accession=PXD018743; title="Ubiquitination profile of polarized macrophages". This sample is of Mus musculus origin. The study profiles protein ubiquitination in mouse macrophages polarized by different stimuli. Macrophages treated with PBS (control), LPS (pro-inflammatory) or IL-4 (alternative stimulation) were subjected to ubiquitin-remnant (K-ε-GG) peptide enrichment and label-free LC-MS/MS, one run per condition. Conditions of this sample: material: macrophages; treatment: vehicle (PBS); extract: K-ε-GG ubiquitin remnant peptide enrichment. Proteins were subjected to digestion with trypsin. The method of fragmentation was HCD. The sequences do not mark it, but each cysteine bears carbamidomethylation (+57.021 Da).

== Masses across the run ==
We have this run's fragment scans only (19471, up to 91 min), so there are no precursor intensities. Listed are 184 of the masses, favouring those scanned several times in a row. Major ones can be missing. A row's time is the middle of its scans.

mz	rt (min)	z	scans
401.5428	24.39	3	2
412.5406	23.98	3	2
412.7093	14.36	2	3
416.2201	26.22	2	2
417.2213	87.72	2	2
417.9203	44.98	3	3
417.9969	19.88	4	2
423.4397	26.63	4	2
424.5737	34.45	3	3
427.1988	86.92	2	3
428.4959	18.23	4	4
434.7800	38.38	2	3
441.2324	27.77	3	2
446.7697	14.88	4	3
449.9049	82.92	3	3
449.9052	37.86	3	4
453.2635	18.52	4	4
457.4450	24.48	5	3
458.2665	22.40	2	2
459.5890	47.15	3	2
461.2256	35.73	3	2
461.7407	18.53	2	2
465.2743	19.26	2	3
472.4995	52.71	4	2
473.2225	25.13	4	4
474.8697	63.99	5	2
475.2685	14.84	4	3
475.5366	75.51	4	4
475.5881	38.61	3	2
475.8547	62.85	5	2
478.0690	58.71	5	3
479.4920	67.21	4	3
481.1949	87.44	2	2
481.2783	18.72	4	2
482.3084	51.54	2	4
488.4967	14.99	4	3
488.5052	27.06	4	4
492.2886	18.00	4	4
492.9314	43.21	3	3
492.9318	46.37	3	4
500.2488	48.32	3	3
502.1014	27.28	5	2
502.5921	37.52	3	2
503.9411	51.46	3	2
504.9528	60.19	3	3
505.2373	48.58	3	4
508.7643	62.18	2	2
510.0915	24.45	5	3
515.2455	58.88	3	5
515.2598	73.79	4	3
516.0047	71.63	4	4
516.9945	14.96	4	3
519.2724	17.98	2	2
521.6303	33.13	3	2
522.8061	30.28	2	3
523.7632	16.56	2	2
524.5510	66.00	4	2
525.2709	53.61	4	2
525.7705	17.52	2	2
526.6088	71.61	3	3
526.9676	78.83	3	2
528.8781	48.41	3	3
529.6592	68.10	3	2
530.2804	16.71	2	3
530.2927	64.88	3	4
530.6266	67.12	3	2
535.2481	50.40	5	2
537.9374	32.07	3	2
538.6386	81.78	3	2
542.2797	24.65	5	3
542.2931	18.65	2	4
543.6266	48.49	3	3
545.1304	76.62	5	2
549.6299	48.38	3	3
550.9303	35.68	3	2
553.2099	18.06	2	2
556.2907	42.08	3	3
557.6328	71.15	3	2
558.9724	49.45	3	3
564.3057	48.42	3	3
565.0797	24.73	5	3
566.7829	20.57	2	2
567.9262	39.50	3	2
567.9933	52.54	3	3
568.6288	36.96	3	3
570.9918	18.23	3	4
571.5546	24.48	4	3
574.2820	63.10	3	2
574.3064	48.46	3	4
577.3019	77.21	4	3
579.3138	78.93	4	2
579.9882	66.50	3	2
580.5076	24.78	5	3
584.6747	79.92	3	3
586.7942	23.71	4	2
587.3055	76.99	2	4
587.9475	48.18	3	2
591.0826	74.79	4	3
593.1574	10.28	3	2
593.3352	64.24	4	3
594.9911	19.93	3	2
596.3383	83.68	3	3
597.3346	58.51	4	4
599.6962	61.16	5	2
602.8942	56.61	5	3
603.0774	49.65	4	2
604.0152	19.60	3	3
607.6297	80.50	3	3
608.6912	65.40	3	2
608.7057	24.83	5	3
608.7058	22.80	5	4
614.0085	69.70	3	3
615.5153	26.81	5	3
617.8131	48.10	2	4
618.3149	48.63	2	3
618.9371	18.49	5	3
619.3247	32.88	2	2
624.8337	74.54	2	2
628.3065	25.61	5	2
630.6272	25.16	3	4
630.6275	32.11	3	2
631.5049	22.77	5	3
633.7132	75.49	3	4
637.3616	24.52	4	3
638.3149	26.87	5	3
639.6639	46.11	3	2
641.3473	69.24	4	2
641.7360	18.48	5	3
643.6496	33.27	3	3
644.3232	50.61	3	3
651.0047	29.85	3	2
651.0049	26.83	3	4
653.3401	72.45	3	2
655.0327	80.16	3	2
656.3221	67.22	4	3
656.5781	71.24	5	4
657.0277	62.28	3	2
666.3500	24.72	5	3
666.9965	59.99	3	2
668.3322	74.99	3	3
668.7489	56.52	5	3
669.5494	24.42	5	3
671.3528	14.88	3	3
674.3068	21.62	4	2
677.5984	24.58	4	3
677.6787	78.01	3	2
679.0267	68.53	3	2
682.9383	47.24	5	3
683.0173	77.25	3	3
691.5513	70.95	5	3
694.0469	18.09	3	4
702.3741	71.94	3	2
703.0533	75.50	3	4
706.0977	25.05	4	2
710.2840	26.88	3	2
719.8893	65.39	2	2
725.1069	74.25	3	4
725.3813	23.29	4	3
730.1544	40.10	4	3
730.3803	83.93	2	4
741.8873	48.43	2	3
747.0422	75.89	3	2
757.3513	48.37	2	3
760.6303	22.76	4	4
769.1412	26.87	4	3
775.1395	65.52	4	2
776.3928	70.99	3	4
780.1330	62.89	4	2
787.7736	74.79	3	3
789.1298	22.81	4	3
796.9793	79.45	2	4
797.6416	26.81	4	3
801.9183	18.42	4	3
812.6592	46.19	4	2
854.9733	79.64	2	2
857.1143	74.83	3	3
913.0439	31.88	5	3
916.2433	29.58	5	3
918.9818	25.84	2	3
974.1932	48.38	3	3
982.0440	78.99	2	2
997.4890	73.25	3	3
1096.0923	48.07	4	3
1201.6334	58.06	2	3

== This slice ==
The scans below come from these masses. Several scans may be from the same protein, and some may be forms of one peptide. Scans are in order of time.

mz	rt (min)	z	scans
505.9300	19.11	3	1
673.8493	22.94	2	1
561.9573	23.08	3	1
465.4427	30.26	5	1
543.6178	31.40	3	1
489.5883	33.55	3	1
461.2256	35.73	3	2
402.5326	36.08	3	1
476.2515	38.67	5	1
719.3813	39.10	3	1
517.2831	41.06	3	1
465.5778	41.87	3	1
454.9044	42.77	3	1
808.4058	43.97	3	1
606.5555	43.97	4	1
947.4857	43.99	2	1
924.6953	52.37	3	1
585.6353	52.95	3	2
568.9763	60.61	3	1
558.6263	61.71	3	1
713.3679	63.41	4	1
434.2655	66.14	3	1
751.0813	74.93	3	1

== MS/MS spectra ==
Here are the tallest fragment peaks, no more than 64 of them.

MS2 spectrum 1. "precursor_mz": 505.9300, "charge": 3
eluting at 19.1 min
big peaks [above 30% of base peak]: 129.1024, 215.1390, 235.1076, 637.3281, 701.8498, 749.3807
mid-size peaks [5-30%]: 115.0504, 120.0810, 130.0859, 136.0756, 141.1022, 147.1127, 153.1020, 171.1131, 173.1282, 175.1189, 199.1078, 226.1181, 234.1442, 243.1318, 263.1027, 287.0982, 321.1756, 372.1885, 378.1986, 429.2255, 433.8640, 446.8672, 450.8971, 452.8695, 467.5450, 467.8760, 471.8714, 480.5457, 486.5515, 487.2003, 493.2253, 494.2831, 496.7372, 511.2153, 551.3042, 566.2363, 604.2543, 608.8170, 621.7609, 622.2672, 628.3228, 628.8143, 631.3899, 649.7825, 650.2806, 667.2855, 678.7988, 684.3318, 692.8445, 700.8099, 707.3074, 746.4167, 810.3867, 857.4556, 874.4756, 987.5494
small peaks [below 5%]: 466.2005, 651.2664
Proposed peptide: LEGDNIQDKNK[GG]K
Est. probability: 50%
Alternative assignments: LEGDNIQDK[GG]NKK - 45%
Source protein: Staphylococcal nuclease domain-containing protein 1 (Snd1, Q78PY7)
Peak identities under the best match:
129.1024  y1-H2O
130.0859  y1-NH3
147.1127  y1
215.1390  a2
243.1318  b2
287.0982  int GDN
372.1885  int QDK
429.2255  y6-NH3++
494.2831  y7++
511.2153  b5-H2O
551.3042  y8++
608.8170  y9++
628.3228  y10-H2O++
628.8143  y10-NH3++
631.3899  y4
637.3281  y10++
692.8445  y11-H2O++
701.8498  y11++
746.4167  y5
857.4556  y6-NH3
874.4756  y6
987.5494  y7

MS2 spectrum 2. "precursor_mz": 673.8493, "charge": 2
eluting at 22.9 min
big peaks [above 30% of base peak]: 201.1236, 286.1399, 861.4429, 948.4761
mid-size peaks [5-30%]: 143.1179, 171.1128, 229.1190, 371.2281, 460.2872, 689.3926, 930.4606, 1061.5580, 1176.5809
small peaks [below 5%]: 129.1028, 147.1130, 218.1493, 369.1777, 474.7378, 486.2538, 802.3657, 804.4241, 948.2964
Proposed peptide: VADISGDTQK[GG]AK
Est. probability: 99%
Source protein: Staphylococcal nuclease domain-containing protein 1 (Snd1, Q78PY7)
Peak identities:
129.1028  y1-H2O
143.1179  a2
147.1130  y1
171.1128  b2
201.1236  y2-NH3
218.1493  y2
229.1190  int DI
286.1399  b3
460.2872  y3
474.7378  y8++
486.2538  b5
689.3926  y5
804.4241  y6
861.4429  y7
930.4606  y8-H2O
948.4761  y8
1061.5580  y9
1176.5809  y10

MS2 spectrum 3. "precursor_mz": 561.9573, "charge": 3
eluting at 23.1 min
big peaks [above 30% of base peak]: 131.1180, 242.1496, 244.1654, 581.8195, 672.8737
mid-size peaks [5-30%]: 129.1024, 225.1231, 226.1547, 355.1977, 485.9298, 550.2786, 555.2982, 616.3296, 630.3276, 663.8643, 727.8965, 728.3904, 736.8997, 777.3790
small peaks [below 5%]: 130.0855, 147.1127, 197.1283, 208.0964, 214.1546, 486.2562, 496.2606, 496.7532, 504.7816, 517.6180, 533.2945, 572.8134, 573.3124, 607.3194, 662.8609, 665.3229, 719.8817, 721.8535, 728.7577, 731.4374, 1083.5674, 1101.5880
Proposed peptide: no peptide assigned

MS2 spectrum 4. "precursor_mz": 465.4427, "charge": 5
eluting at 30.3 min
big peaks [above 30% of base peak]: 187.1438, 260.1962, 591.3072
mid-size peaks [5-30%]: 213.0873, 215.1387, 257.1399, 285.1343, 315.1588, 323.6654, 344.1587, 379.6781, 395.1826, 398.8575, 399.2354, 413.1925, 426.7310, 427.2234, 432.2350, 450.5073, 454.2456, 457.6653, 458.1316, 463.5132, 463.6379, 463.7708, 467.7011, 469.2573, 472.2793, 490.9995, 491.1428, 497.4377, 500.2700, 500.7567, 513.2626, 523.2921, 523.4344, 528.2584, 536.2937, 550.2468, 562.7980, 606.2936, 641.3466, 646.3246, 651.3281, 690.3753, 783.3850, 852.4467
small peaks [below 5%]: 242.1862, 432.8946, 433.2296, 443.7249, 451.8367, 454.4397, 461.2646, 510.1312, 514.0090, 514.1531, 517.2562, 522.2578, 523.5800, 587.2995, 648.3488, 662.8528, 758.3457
Proposed peptide: HFQHHAK[GG]PNIFHKDPDIK
Est. probability: 98%
Source protein: Acyl-CoA 6-desaturase (Fads2, Q9Z0R9)
Peak identities:
242.1862  y2-H2O
257.1399  a2
260.1962  y2
285.1343  b2
344.1587  b5++
379.6781  b6++
395.1826  b3-H2O
413.1925  b3
426.7310  y7++
472.2793  y4
500.2700  y8++
522.2578  a4
528.2584  int FHKD
550.2468  b4
587.2995  y5
606.2936  b9++
758.3457  b6
852.4467  y7

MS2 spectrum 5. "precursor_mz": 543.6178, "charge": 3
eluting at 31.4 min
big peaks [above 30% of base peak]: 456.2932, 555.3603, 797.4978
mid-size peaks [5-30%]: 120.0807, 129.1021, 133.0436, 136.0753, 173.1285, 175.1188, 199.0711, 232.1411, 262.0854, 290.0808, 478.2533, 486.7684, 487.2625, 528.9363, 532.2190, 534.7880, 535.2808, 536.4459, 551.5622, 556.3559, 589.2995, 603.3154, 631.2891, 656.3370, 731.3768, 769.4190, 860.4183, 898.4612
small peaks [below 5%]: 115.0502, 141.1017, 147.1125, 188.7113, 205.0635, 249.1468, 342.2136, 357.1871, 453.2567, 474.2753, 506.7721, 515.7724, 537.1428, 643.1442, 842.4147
Proposed peptide: QRLEELEQEK[GG]GR
Est. probability: 99%
Source protein: Disrupted in schizophrenia 1 homolog (Disc1, Q811T9)
Peak identities:
175.1188  y1
232.1411  y2
357.1871  y5-H2O++
474.2753  y3
478.2533  y7-H2O++
487.2625  y7++
603.3154  y4
656.3370  b5
731.3768  y5
769.4190  b6
842.4147  y6-H2O
860.4183  y6
898.4612  b7

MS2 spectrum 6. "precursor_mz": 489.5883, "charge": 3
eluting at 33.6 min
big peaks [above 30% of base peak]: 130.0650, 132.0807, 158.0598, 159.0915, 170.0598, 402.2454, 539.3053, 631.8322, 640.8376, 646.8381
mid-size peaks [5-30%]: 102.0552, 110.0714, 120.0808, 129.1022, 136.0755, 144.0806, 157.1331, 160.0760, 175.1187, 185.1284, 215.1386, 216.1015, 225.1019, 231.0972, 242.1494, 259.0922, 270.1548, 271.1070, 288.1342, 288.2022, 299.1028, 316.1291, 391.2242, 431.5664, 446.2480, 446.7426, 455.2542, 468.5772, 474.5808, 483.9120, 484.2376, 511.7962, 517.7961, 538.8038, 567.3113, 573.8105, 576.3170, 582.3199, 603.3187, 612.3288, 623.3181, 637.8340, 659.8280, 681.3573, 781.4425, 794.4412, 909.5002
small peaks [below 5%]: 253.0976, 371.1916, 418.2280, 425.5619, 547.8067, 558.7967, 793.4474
Proposed peptide: WEEIQK[GG]HNLR
Est. probability: 99%
Source protein: Acyl-CoA 6-desaturase (Fads2, Q9Z0R9)
Peak identities:
102.0552  immonium E
110.0714  immonium H
159.0915  immonium W
175.1187  y1
231.0972  int EE-CO
242.1494  int IQ
259.0922  int EE
270.1548  y4++
288.1342  a2
288.2022  y2
316.1291  b2
371.1916  int EIQ
391.2242  y5++
402.2454  y3
446.7426  y6-NH3++
455.2542  y6++
483.9120  precursor-NH3+++
511.7962  y7++
539.3053  y4
567.3113  y8-H2O++
576.3170  y8++
631.8322  y9-H2O++
640.8376  y9++
781.4425  y5
909.5002  y6

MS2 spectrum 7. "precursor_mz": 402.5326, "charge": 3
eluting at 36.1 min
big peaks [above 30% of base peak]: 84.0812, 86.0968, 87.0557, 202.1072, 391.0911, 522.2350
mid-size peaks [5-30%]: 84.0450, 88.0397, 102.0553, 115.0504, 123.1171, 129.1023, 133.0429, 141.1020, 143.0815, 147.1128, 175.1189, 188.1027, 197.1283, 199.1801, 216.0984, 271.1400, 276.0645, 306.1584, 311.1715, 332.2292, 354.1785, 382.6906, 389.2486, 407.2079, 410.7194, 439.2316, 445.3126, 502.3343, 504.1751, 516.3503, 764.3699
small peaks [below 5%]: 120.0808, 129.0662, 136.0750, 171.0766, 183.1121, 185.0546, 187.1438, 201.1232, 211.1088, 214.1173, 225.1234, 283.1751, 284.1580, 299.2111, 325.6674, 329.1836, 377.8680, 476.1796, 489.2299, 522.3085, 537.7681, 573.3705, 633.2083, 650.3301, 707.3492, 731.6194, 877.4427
Proposed peptide: CDDLEALK[GG]K
Est. probability: 95%
Source protein: Integrin beta-1 (Itgb1, P09055)
Peak identities:
84.0450  immonium E-H2O
84.0812  immonium K-NH3
86.0968  immonium L/I
88.0397  immonium D
102.0553  immonium E
129.1023  y1-H2O
133.0429  a1
147.1128  y1
276.0645  b2
389.2486  y2
391.0911  b3
476.1796  a4
502.3343  y3
504.1751  b4
573.3705  y4

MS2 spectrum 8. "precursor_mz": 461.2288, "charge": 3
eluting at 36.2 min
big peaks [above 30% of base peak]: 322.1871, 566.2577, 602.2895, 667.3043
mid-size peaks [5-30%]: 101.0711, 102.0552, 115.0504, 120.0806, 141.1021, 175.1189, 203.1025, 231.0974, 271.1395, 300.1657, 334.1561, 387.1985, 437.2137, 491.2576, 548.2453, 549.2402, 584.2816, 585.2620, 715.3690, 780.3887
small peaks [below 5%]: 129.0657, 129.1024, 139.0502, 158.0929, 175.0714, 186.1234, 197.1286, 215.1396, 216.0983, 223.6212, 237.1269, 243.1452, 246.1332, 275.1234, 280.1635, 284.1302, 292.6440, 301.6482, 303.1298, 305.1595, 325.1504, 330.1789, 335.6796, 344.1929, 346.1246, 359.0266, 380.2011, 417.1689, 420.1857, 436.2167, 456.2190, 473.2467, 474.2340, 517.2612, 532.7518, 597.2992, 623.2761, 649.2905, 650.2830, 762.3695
Proposed peptide: GK[GG]SSQITEDFR
Est. probability: 99%
Source protein: Acyl-CoA 6-desaturase (Fads2, Q9Z0R9)
Peak identities:
101.0711  immonium Q
102.0552  immonium E
120.0806  immonium F
158.0929  y1-NH3
175.0714  int SS
175.1189  y1
197.1286  int IT-H2O
203.1025  int TE-CO
215.1396  int IT
216.0983  int SQ
231.0974  int TE
292.6440  b5-H2O++
300.1657  b2
301.6482  b5++
303.1298  int SSQ
305.1595  y2-NH3
322.1871  y2
325.1504  y5-H2O++
330.1789  int K[GG]S
334.1561  y5++
346.1246  int TED
387.1985  b3
420.1857  y3-NH3
437.2137  y3
456.2190  b4-H2O
474.2340  b4
532.7518  y9-H2O++
548.2453  y4-H2O
566.2577  y4
584.2816  b5-H2O
585.2620  b5-NH3
602.2895  b5
649.2905  y5-H2O
650.2830  y5-NH3
667.3043  y5
715.3690  b6
780.3887  y6

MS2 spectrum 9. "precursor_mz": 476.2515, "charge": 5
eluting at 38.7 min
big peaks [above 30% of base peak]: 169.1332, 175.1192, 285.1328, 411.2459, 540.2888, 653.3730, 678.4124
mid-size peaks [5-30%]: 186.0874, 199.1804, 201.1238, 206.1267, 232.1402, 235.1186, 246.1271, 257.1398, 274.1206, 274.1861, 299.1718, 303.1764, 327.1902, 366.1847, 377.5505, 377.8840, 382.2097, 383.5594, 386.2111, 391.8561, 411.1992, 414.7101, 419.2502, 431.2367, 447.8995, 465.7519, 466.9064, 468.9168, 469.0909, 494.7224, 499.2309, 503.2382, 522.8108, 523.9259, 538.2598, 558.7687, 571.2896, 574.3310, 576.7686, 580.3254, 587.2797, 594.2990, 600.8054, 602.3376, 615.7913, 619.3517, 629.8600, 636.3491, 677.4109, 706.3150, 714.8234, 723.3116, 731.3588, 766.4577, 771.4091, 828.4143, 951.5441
Proposed peptide: HFVDSHHQK[GG]PVNAIIEHVR
Est. probability: 99%
Source protein: Staphylococcal nuclease domain-containing protein 1 (Snd1, Q78PY7)
Peak identities:
175.1192  y1
206.1267  y3++
257.1398  a2
274.1861  y2
285.1328  b2
299.1718  int NAI
327.1902  y5++
382.2097  int PVNA
411.2459  y3
419.2502  y7++
494.7224  b8++
499.2309  b4
540.2888  y4
574.3310  y10++
615.7913  b9++
636.3491  y5-NH3
653.3730  y5
766.4577  y6
951.5441  y8

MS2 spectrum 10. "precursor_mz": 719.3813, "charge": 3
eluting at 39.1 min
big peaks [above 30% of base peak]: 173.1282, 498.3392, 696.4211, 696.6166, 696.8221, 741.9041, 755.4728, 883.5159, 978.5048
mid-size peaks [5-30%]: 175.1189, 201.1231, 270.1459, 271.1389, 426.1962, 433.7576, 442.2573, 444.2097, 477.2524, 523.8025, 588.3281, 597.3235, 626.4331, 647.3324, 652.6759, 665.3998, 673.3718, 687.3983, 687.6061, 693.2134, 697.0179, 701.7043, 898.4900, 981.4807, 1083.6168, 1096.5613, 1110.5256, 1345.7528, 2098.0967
Proposed peptide: SLCAK[GG]HGIEYQEKPLLR
Est. probability: 99%
Source protein: Acyl-CoA 6-desaturase (Fads2, Q9Z0R9)
Peak identities:
173.1282  a2
175.1189  y1
201.1231  b2
426.1962  b7-NH3++
433.7576  y7-NH3++
498.3392  y4
523.8025  y8++
588.3281  y9++
626.4331  y5
652.6759  y15+++
673.3718  y11++
741.9041  y12++
755.4728  y6
898.4900  y14++
978.5048  y15++
981.4807  b8
1110.5256  b9
1345.7528  y11

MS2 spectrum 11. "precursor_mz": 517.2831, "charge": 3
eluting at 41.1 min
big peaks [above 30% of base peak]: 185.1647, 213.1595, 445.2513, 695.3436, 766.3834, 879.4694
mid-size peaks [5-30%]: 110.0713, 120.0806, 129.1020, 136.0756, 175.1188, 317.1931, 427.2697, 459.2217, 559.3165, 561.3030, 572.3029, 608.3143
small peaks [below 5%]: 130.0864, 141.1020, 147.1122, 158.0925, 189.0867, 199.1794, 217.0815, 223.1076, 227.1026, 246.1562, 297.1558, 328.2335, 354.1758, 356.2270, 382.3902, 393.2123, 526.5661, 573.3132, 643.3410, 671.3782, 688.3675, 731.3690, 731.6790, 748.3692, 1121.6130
Proposed peptide: LVSEK[GG]LASYQAAR
Est. probability: 99%
Source protein: Myc proto-oncogene protein (Myc, P01108)
Peak identities:
136.0756  immonium Y
158.0925  y1-NH3
175.1188  y1
185.1647  a2
189.0867  int SE-CO
213.1595  b2
217.0815  int SE
246.1562  y2
317.1931  y3
328.2335  int K[GG]L-CO
356.2270  int K[GG]L
445.2513  y4
459.2217  int SEK[GG]
561.3030  y9++
572.3029  int SEK[GG]L
608.3143  y5
671.3782  b5
688.3675  b12++
695.3436  y6
748.3692  y7-H2O
766.3834  y7
879.4694  y8
1121.6130  y9

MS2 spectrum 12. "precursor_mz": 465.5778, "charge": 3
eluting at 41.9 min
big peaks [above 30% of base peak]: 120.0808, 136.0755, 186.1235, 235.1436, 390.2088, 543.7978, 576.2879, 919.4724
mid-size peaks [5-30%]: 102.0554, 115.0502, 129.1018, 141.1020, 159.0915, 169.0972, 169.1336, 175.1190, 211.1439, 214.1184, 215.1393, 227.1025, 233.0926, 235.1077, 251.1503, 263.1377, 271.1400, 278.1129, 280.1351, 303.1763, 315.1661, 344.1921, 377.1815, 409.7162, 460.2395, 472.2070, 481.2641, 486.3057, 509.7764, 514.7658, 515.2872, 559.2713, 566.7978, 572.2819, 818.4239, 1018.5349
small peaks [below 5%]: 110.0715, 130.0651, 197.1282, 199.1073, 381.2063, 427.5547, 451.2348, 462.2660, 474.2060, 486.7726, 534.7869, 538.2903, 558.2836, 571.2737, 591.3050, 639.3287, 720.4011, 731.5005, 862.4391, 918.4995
Proposed peptide: VYNVTK[GG]WSQR
Est. probability: 99%
Source protein: Acyl-CoA 6-desaturase (Fads2, Q9Z0R9)
Peak identities:
136.0755  immonium Y
159.0915  immonium W
175.1190  y1
186.1235  int NV-CO
214.1184  int NV
235.1436  a2
263.1377  b2
278.1129  int YN
280.1351  y4-NH3++
303.1763  y2
315.1661  int NVT
344.1921  int TK[GG]
377.1815  b3
390.2088  y3
409.7162  y5++
451.2348  y6-H2O++
460.2395  y6++
509.7764  y7++
558.2836  y4-H2O
566.7978  y8++
576.2879  y4
639.3287  y9-H2O++
818.4239  y5
919.4724  y6
1018.5349  y7

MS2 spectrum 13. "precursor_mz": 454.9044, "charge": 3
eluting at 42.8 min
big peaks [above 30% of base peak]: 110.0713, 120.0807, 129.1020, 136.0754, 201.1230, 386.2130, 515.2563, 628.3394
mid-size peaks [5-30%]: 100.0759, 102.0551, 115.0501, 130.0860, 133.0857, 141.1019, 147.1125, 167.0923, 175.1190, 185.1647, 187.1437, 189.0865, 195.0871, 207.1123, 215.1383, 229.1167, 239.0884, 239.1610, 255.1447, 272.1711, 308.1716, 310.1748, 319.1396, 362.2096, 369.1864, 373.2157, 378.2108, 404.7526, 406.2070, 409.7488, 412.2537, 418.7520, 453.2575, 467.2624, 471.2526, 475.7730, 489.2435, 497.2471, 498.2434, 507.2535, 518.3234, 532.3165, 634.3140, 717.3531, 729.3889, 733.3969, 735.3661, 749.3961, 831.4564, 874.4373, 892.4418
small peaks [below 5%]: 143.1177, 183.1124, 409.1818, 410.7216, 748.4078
Proposed peptide: DLK[GG]YTIENPR
Est. probability: 99%
Source protein: Staphylococcal nuclease domain-containing protein 1 (Snd1, Q78PY7)
Peak identities:
102.0551  immonium E
136.0754  immonium Y
175.1190  y1
187.1437  int TI-CO
201.1230  a2
215.1383  int TI
229.1167  b2
255.1447  y2-NH3
272.1711  y2
369.1864  y3-NH3
378.2108  int K[GG]Y-CO
386.2130  y3
406.2070  int K[GG]Y
471.2526  b3
489.2435  b7++
497.2471  y4-H2O
507.2535  int K[GG]YT
515.2563  y4
628.3394  y5
634.3140  b4
717.3531  b5-H2O
729.3889  y6
735.3661  b5
874.4373  y7-H2O
892.4418  y7

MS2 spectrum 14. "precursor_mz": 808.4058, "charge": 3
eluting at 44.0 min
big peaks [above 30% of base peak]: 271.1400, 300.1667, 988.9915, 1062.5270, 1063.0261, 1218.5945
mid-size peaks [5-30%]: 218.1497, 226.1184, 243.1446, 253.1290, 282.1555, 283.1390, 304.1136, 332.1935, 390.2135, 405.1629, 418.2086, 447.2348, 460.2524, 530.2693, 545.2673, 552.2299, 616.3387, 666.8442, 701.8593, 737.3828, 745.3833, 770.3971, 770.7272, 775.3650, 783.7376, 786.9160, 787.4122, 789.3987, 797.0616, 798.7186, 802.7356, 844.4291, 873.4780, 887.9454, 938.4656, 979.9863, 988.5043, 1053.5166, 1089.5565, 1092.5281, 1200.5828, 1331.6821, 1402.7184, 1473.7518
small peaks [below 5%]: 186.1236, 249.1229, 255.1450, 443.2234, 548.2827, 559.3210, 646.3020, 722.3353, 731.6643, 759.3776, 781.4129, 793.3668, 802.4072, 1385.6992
Proposed peptide: GK[GG]FTTSDVAAIETDKEGVQNAK
Est. probability: 99%
Source protein: Hexokinase-1 (Hk1, P17710)
Peak identities:
218.1497  y2
249.1229  int FT
282.1555  b2-H2O
283.1390  b2-NH3
300.1667  b2
304.1136  int TSD
332.1935  y3
390.2135  int K[GG]F
405.1629  int TTSD
443.2234  y4-NH3
447.2348  b3
460.2524  y4
530.2693  b4-H2O
548.2827  b4
559.3210  y5
616.3387  y6
701.8593  y13++
737.3828  y14++
745.3833  y7
786.9160  y15++
787.4122  y15++ isotope
789.3987  y21+++
802.4072  precursor-H2O+++
802.7356  precursor-NH3+++
844.4291  y16++
873.4780  y8
887.9454  y17++
938.4656  y18++
979.9863  y19-H2O++
988.5043  y9
988.9915  y19++
1053.5166  y20-H2O++
1062.5270  y20++
1063.0261  y20++ isotope
1089.5565  y10
1092.5281  b10
1200.5828  y11-H2O
1218.5945  y11
1331.6821  y12
1385.6992  y13-NH3
1402.7184  y13
1473.7518  y14

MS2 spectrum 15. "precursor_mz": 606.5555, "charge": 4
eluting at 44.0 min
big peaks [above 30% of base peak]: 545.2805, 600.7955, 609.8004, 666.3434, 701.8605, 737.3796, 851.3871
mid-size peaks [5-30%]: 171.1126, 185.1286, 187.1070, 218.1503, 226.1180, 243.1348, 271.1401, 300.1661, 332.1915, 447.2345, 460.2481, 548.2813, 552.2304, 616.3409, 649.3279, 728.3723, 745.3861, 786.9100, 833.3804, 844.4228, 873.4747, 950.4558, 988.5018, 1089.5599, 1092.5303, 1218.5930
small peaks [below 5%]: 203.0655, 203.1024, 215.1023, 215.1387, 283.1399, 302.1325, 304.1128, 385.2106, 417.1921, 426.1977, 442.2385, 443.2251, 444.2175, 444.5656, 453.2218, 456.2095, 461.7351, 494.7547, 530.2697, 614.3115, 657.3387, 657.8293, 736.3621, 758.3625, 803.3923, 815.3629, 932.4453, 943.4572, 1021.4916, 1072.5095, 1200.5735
Same neutral mass as scan 14, in a different charge state and at about the same time. Shared peaks include that scan's y8, y9, y10, y11, y13++, y14++, y15++ and y16++.
Proposed peptide: GK[GG]FTTSDVAAIETDKEGVQNAK
Est. probability: 99%
Source protein: Hexokinase-1 (Hk1, P17710)
Peak identities:
171.1126  int VA
185.1286  int AI
187.1070  int DV-CO
203.0655  int SD
203.1024  int TT
215.1023  int DV
215.1387  int IE-CO
218.1503  y2
243.1348  int IE
283.1399  b2-NH3
300.1661  b2
302.1325  int SDV
304.1128  int TSD
332.1915  y3
385.2106  int AAIE
417.1921  b7-H2O++
426.1977  b7++
442.2385  y4-H2O
443.2251  y4-NH3
444.5656  y12+++
447.2345  b3
460.2481  y4
494.7547  y9++
530.2697  b4-H2O
545.2805  y10++
548.2813  b4
600.7955  y11-H2O++
609.8004  y11++
616.3409  y6
649.3279  b5
657.3387  y12-H2O++
657.8293  y12-NH3++
666.3434  y12++
701.8605  y13++
728.3723  y14-H2O++
736.3621  b6
737.3796  y14++
745.3861  y7
786.9100  y15++
833.3804  b7-H2O
844.4228  y16++
851.3871  b7
873.4747  y8
932.4453  b8-H2O
950.4558  b8
988.5018  y9
1021.4916  b9
1089.5599  y10
1092.5303  b10
1200.5735  y11-H2O
1218.5930  y11

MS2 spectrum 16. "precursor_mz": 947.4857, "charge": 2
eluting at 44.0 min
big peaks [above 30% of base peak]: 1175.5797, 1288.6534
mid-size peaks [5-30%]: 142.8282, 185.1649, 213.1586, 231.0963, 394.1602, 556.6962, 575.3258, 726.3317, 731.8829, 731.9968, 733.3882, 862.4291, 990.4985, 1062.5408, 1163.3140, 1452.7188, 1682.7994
Proposed peptide: VITEYLNAQESAK[GG]SAR
Est. probability: 90%
Source protein: Staphylococcal nuclease domain-containing protein 1 (Snd1, Q78PY7)
Peak identities:
185.1649  a2
213.1586  b2
231.0963  int TE
394.1602  int TEY
575.3258  y4
733.3882  y6
862.4291  y7
990.4985  y8
1175.5797  y10
1288.6534  y11

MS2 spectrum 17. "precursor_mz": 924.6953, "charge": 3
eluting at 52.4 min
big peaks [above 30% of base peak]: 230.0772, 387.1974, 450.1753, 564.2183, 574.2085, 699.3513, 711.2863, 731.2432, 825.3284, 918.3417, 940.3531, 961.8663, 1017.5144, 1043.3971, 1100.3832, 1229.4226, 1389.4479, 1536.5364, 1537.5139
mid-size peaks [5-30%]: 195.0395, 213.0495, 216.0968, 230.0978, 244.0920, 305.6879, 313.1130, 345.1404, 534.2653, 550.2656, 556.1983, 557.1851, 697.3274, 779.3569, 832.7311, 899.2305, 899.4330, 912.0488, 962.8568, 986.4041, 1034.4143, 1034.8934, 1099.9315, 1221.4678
Proposed peptide: DNTNEIYSGK[GG]FCECDNFNCDR
Est. probability: 99%
Source protein: Integrin beta-1 (Itgb1, P09055)
Peak identities:
213.0495  b2-NH3
216.0968  int NT
230.0772  b2
244.0920  int NE
313.1130  b3-H2O
345.1404  int TNE
387.1974  int SGK[GG]
450.1753  y3
534.2653  int SGK[GG]F
556.1983  b5-H2O
557.1851  b5-NH3
564.2183  y4
574.2085  b5
711.2863  y5
825.3284  y6
918.3417  y13++
940.3531  y7
961.8663  y14++
1034.8934  y15-NH3++
1043.3971  y15++
1099.9315  y16++
1100.3832  y8
1221.4678  y18++
1229.4226  y9
1389.4479  y10
1536.5364  y11

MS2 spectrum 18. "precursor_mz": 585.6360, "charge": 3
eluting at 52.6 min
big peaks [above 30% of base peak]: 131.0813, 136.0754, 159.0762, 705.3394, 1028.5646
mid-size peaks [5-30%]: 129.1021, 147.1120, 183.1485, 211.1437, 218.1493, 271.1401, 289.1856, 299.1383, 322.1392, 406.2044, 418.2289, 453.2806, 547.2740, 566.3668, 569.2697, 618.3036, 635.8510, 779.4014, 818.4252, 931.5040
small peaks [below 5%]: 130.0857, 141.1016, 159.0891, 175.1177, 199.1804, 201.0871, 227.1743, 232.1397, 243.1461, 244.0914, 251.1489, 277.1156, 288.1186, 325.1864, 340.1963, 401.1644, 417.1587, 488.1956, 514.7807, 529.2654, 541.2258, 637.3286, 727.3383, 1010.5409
Proposed peptide: SAYYK[GG]PLLSAEEAAK
Est. probability: 99%
Source protein: Staphylococcal nuclease domain-containing protein 1 (Snd1, Q78PY7)
Peak identities:
129.1021  y1-H2O
130.0857  y1-NH3
131.0813  a2
136.0754  immonium Y
147.1120  y1
159.0762  b2
183.1485  int PL-CO
199.1804  int LL-CO
201.0871  int AE
211.1437  int PL
218.1493  y2
227.1743  int LL
288.1186  int SAE
289.1856  y3
322.1392  b3
340.1963  int K[GG]P
401.1644  int AEEA
406.2044  int YK[GG]
417.1587  int SAEE
418.2289  y4
453.2806  int K[GG]PL
514.7807  y10++
529.2654  y5-H2O
547.2740  y5
566.3668  int K[GG]PLL
569.2697  int YYK[GG]
618.3036  y6
635.8510  y11++
705.3394  y7
727.3383  b5
818.4252  y8
931.5040  y9
1010.5409  y10-H2O
1028.5646  y10

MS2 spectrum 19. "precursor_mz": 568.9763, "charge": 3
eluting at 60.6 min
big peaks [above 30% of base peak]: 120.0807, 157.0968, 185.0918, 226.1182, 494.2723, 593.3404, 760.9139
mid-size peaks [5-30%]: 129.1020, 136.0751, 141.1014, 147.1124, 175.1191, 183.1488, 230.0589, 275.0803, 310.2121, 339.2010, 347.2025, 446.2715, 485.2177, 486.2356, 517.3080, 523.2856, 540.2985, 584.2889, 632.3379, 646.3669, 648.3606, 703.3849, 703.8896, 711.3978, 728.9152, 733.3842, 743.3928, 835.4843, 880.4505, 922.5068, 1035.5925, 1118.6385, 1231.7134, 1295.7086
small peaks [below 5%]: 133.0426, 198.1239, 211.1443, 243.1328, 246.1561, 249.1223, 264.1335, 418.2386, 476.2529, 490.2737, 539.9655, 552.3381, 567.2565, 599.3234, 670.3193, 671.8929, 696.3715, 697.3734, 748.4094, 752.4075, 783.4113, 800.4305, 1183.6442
Proposed peptide: SPPQLM[Oxidation]LSK[GG]VFTAR
Est. probability: 99%
Source protein: Folliculin-interacting protein 1 (Fnip1, Q68FD7)
Peak identities:
120.0807  immonium F
157.0968  a2
175.1191  y1
185.0918  b2
198.1239  int PQ-CO
226.1182  int PQ
246.1561  y2
249.1223  int FT
264.1335  b3-H2O
339.2010  int PQL
347.2025  y3
418.2386  y6++
486.2356  int PQLM[Oxidation]
494.2723  y4
523.2856  b5
539.9655  y13+++
593.3404  y5
599.3234  int PQLM[Oxidation]L
648.3606  y10++
670.3193  b6
696.3715  int PPQLM[Oxidation]L
703.3849  y11-H2O++
703.8896  y11-H2O++ isotope
728.9152  y12-CH4SO++
752.4075  y12-NH3++
760.9139  y12++
783.4113  b7
800.4305  y13-H2O++
835.4843  y6
922.5068  y7
1035.5925  y8
1231.7134  y10-CH4SO
1295.7086  y10

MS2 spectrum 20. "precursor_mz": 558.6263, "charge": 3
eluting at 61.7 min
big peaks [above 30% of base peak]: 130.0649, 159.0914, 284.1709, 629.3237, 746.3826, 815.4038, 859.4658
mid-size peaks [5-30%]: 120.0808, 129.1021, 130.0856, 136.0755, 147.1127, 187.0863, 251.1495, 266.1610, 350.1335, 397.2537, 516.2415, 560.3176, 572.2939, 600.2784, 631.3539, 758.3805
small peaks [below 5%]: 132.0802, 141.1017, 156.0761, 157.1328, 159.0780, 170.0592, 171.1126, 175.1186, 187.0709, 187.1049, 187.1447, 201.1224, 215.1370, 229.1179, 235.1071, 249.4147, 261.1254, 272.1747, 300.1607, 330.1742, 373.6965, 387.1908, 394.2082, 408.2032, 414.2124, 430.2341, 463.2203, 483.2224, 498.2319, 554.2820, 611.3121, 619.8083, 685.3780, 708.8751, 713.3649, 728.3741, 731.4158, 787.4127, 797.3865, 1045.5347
Proposed peptide: K[GG]SGELWLDAYLHK
Est. probability: 99%
Source protein: Acyl-CoA 6-desaturase (Fads2, Q9Z0R9)
Peak identities:
129.1021  y1-H2O
130.0856  y1-NH3
136.0755  immonium Y
147.1127  y1
159.0914  immonium W
187.0709  int GE
201.1224  int LD-CO
229.1179  int LD
235.1071  int AY
251.1495  int LH
266.1610  y2-H2O
284.1709  y2
330.1742  b2
350.1335  int DAY
373.6965  y6++
397.2537  y3
408.2032  b6++
414.2124  int YLH
430.2341  y7++
463.2203  int LDAY
498.2319  b4-H2O
516.2415  b4
560.3176  y4
611.3121  b5-H2O
629.3237  b5
631.3539  y5
728.3741  y6-H2O
746.3826  y6
787.4127  a6
797.3865  b6-H2O
815.4038  b6
859.4658  y7
1045.5347  y8

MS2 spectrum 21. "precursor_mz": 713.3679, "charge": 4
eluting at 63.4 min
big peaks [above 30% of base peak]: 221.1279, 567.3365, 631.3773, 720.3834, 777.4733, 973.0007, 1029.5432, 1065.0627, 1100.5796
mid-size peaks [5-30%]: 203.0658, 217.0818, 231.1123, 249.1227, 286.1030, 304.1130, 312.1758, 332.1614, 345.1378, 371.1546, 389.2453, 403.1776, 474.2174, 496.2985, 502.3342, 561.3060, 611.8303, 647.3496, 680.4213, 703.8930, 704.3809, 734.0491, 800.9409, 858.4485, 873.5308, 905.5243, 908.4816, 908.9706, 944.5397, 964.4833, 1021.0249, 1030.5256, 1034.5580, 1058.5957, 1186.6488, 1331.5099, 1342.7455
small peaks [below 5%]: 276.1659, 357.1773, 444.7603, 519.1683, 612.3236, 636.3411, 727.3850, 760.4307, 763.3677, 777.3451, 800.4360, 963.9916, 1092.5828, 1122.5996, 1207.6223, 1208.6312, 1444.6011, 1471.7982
Proposed peptide: FTTSDVAAIETDKEGVQNAK[GG]EILTR
Est. probability: 99%
Source protein: Hexokinase-1 (Hk1, P17710)
Peak identities:
203.0658  int SD
217.0818  int TD
221.1279  a2
231.1123  b2-H2O
249.1227  b2
276.1659  y2
286.1030  int TSD-H2O
304.1130  int TSD
332.1614  b3-H2O
357.1773  int DVAA
389.2453  y3
474.2174  int ETDK
502.3342  y4
631.3773  y5
727.3850  y12-H2O++
734.0491  y19+++
800.4360  y13++
908.4816  y15++
944.5397  y7
963.9916  y16-H2O++
964.4833  y16-NH3++
973.0007  y16++
1021.0249  y17-NH3++
1029.5432  y17++
1058.5957  y8
1065.0627  y18++
1100.5796  y19++
1186.6488  y9
1207.6223  y21++
1342.7455  y11
1471.7982  y12

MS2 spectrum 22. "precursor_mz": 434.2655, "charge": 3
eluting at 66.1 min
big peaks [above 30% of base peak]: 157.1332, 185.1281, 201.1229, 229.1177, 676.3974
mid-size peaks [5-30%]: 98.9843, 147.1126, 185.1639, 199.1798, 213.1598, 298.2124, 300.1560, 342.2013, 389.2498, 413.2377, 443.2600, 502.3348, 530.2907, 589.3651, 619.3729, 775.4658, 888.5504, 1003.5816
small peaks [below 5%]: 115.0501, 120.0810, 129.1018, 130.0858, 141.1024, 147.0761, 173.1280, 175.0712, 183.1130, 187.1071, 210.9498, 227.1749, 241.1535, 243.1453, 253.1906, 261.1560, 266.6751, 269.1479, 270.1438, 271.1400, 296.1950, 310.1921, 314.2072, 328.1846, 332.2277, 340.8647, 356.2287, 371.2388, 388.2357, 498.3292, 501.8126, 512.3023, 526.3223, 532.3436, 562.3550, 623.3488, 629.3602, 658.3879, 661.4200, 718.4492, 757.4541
Proposed peptide: ALIDIVSSLK[GG]K
Est. probability: 99%
Source protein: Acyl-CoA 6-desaturase (Fads2, Q9Z0R9)
Peak identities:
129.1018  y1-H2O
130.0858  y1-NH3
147.0761  int SS-CO
147.1126  y1
157.1332  a2
173.1280  int SL-CO
175.0712  int SS
183.1130  int SL-H2O
185.1281  b2
185.1639  int IV-CO
187.1071  int VS
199.1798  int LI-CO
201.1229  int SL
213.1598  int IV
227.1749  int LI
229.1177  int ID
298.2124  b3
328.1846  int DIV
342.2013  int LID
356.2287  int LK[GG]
371.2388  y2-H2O
388.2357  y6++
389.2498  y2
413.2377  b4
443.2600  int SLK[GG]
498.3292  a5
502.3348  y3
526.3223  b5
530.2907  int SSLK[GG]
589.3651  y4
658.3879  y5-H2O
676.3974  y5
757.4541  y6-H2O
775.4658  y6
888.5504  y7
1003.5816  y8

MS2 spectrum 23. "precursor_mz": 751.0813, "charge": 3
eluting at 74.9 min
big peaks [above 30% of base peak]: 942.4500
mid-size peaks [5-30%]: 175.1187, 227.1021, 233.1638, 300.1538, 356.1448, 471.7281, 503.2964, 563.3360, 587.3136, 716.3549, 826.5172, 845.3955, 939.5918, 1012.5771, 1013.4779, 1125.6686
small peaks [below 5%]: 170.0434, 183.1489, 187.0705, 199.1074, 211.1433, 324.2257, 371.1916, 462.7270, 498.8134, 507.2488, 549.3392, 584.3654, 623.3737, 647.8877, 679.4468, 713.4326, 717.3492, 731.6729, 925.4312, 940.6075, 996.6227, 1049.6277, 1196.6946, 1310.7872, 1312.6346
Proposed peptide: FLK[GG]PLLIGELAPEEPSLDR
Est. probability: 99%
Source protein: Acyl-CoA 6-desaturase (Fads2, Q9Z0R9)
Peak identities:
175.1187  y1
183.1489  int PL-CO
187.0705  int GE
199.1074  int PE-CO
211.1433  int PL
227.1021  int PE
233.1638  a2
300.1538  int IGE
324.2257  int PLL
356.1448  int PEE
371.1916  int GELA
462.7270  y8-H2O++
471.7281  y8++
498.8134  b8++
503.2964  b3
507.2488  y9++
563.3360  b9++
587.3136  y5
623.3737  int PLLIGE
713.4326  b5
716.3549  y6
826.5172  b6
845.3955  y7
925.4312  y8-NH3
939.5918  b7
942.4500  y8
996.6227  b8
1013.4779  y9
1125.6686  b9
1312.6346  y12

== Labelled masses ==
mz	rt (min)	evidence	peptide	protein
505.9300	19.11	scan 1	LEGDNIQDKNK[GG]K (site uncertain)	Snd1
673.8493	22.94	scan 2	VADISGDTQK[GG]AK	Snd1
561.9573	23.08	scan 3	no label	-
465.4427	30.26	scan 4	HFQHHAK[GG]PNIFHKDPDIK	Fads2
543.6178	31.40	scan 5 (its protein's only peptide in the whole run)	QRLEELEQEK[GG]GR	Disc1 (rests on one peptide)
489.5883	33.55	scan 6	WEEIQK[GG]HNLR	Fads2
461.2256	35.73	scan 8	GK[GG]SSQITEDFR	Fads2
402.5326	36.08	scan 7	CDDLEALK[GG]K	Itgb1
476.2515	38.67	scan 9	HFVDSHHQK[GG]PVNAIIEHVR	Snd1
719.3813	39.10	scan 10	SLCAK[GG]HGIEYQEKPLLR	Fads2
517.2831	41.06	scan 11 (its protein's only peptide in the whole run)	LVSEK[GG]LASYQAAR	Myc (rests on one peptide)
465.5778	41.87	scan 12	VYNVTK[GG]WSQR	Fads2
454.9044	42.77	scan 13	DLK[GG]YTIENPR	Snd1
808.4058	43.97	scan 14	GK[GG]FTTSDVAAIETDKEGVQNAK	Hk1
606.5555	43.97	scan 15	GK[GG]FTTSDVAAIETDKEGVQNAK	Hk1
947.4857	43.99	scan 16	VITEYLNAQESAK[GG]SAR	Snd1
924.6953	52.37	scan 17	DNTNEIYSGK[GG]FCECDNFNCDR	Itgb1
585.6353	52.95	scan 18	SAYYK[GG]PLLSAEEAAK	Snd1
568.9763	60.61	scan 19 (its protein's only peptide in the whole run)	SPPQLM[Oxidation]LSK[GG]VFTAR	Fnip1 (rests on one peptide)
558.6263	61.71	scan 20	K[GG]SGELWLDAYLHK	Fads2
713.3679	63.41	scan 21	FTTSDVAAIETDKEGVQNAK[GG]EILTR	Hk1
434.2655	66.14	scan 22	ALIDIVSSLK[GG]K	Fads2
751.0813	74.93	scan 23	FLK[GG]PLLIGELAPEEPSLDR	Fads2

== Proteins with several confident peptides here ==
- Scans 1, 2, 9, 13, 16 and 18: 6 peptides of Staphylococcal nuclease domain-containing protein 1 (Snd1, Q78PY7). These scans cover residues 175-203, 378-389, 504-515, 637-651 and 874-889 of its 910 residues.
- Scans 4, 6, 8, 10, 12, 20, 22 and 23: 8 peptides of Acyl-CoA 6-desaturase (Fads2, Q9Z0R9). These scans cover residues 23-32, 43-52, 85-114, 217-234 and 405-444 of its 444 residues.
- Scans 7 and 17: 2 peptides of Integrin beta-1 (Itgb1, P09055). These scans cover residues 64-72 and 542-562 of its 798 residues.
- Scans 14, 15 and 21: 2 peptides of Hexokinase-1 (Hk1, P17710). These scans cover residues 388-414 of its 974 residues.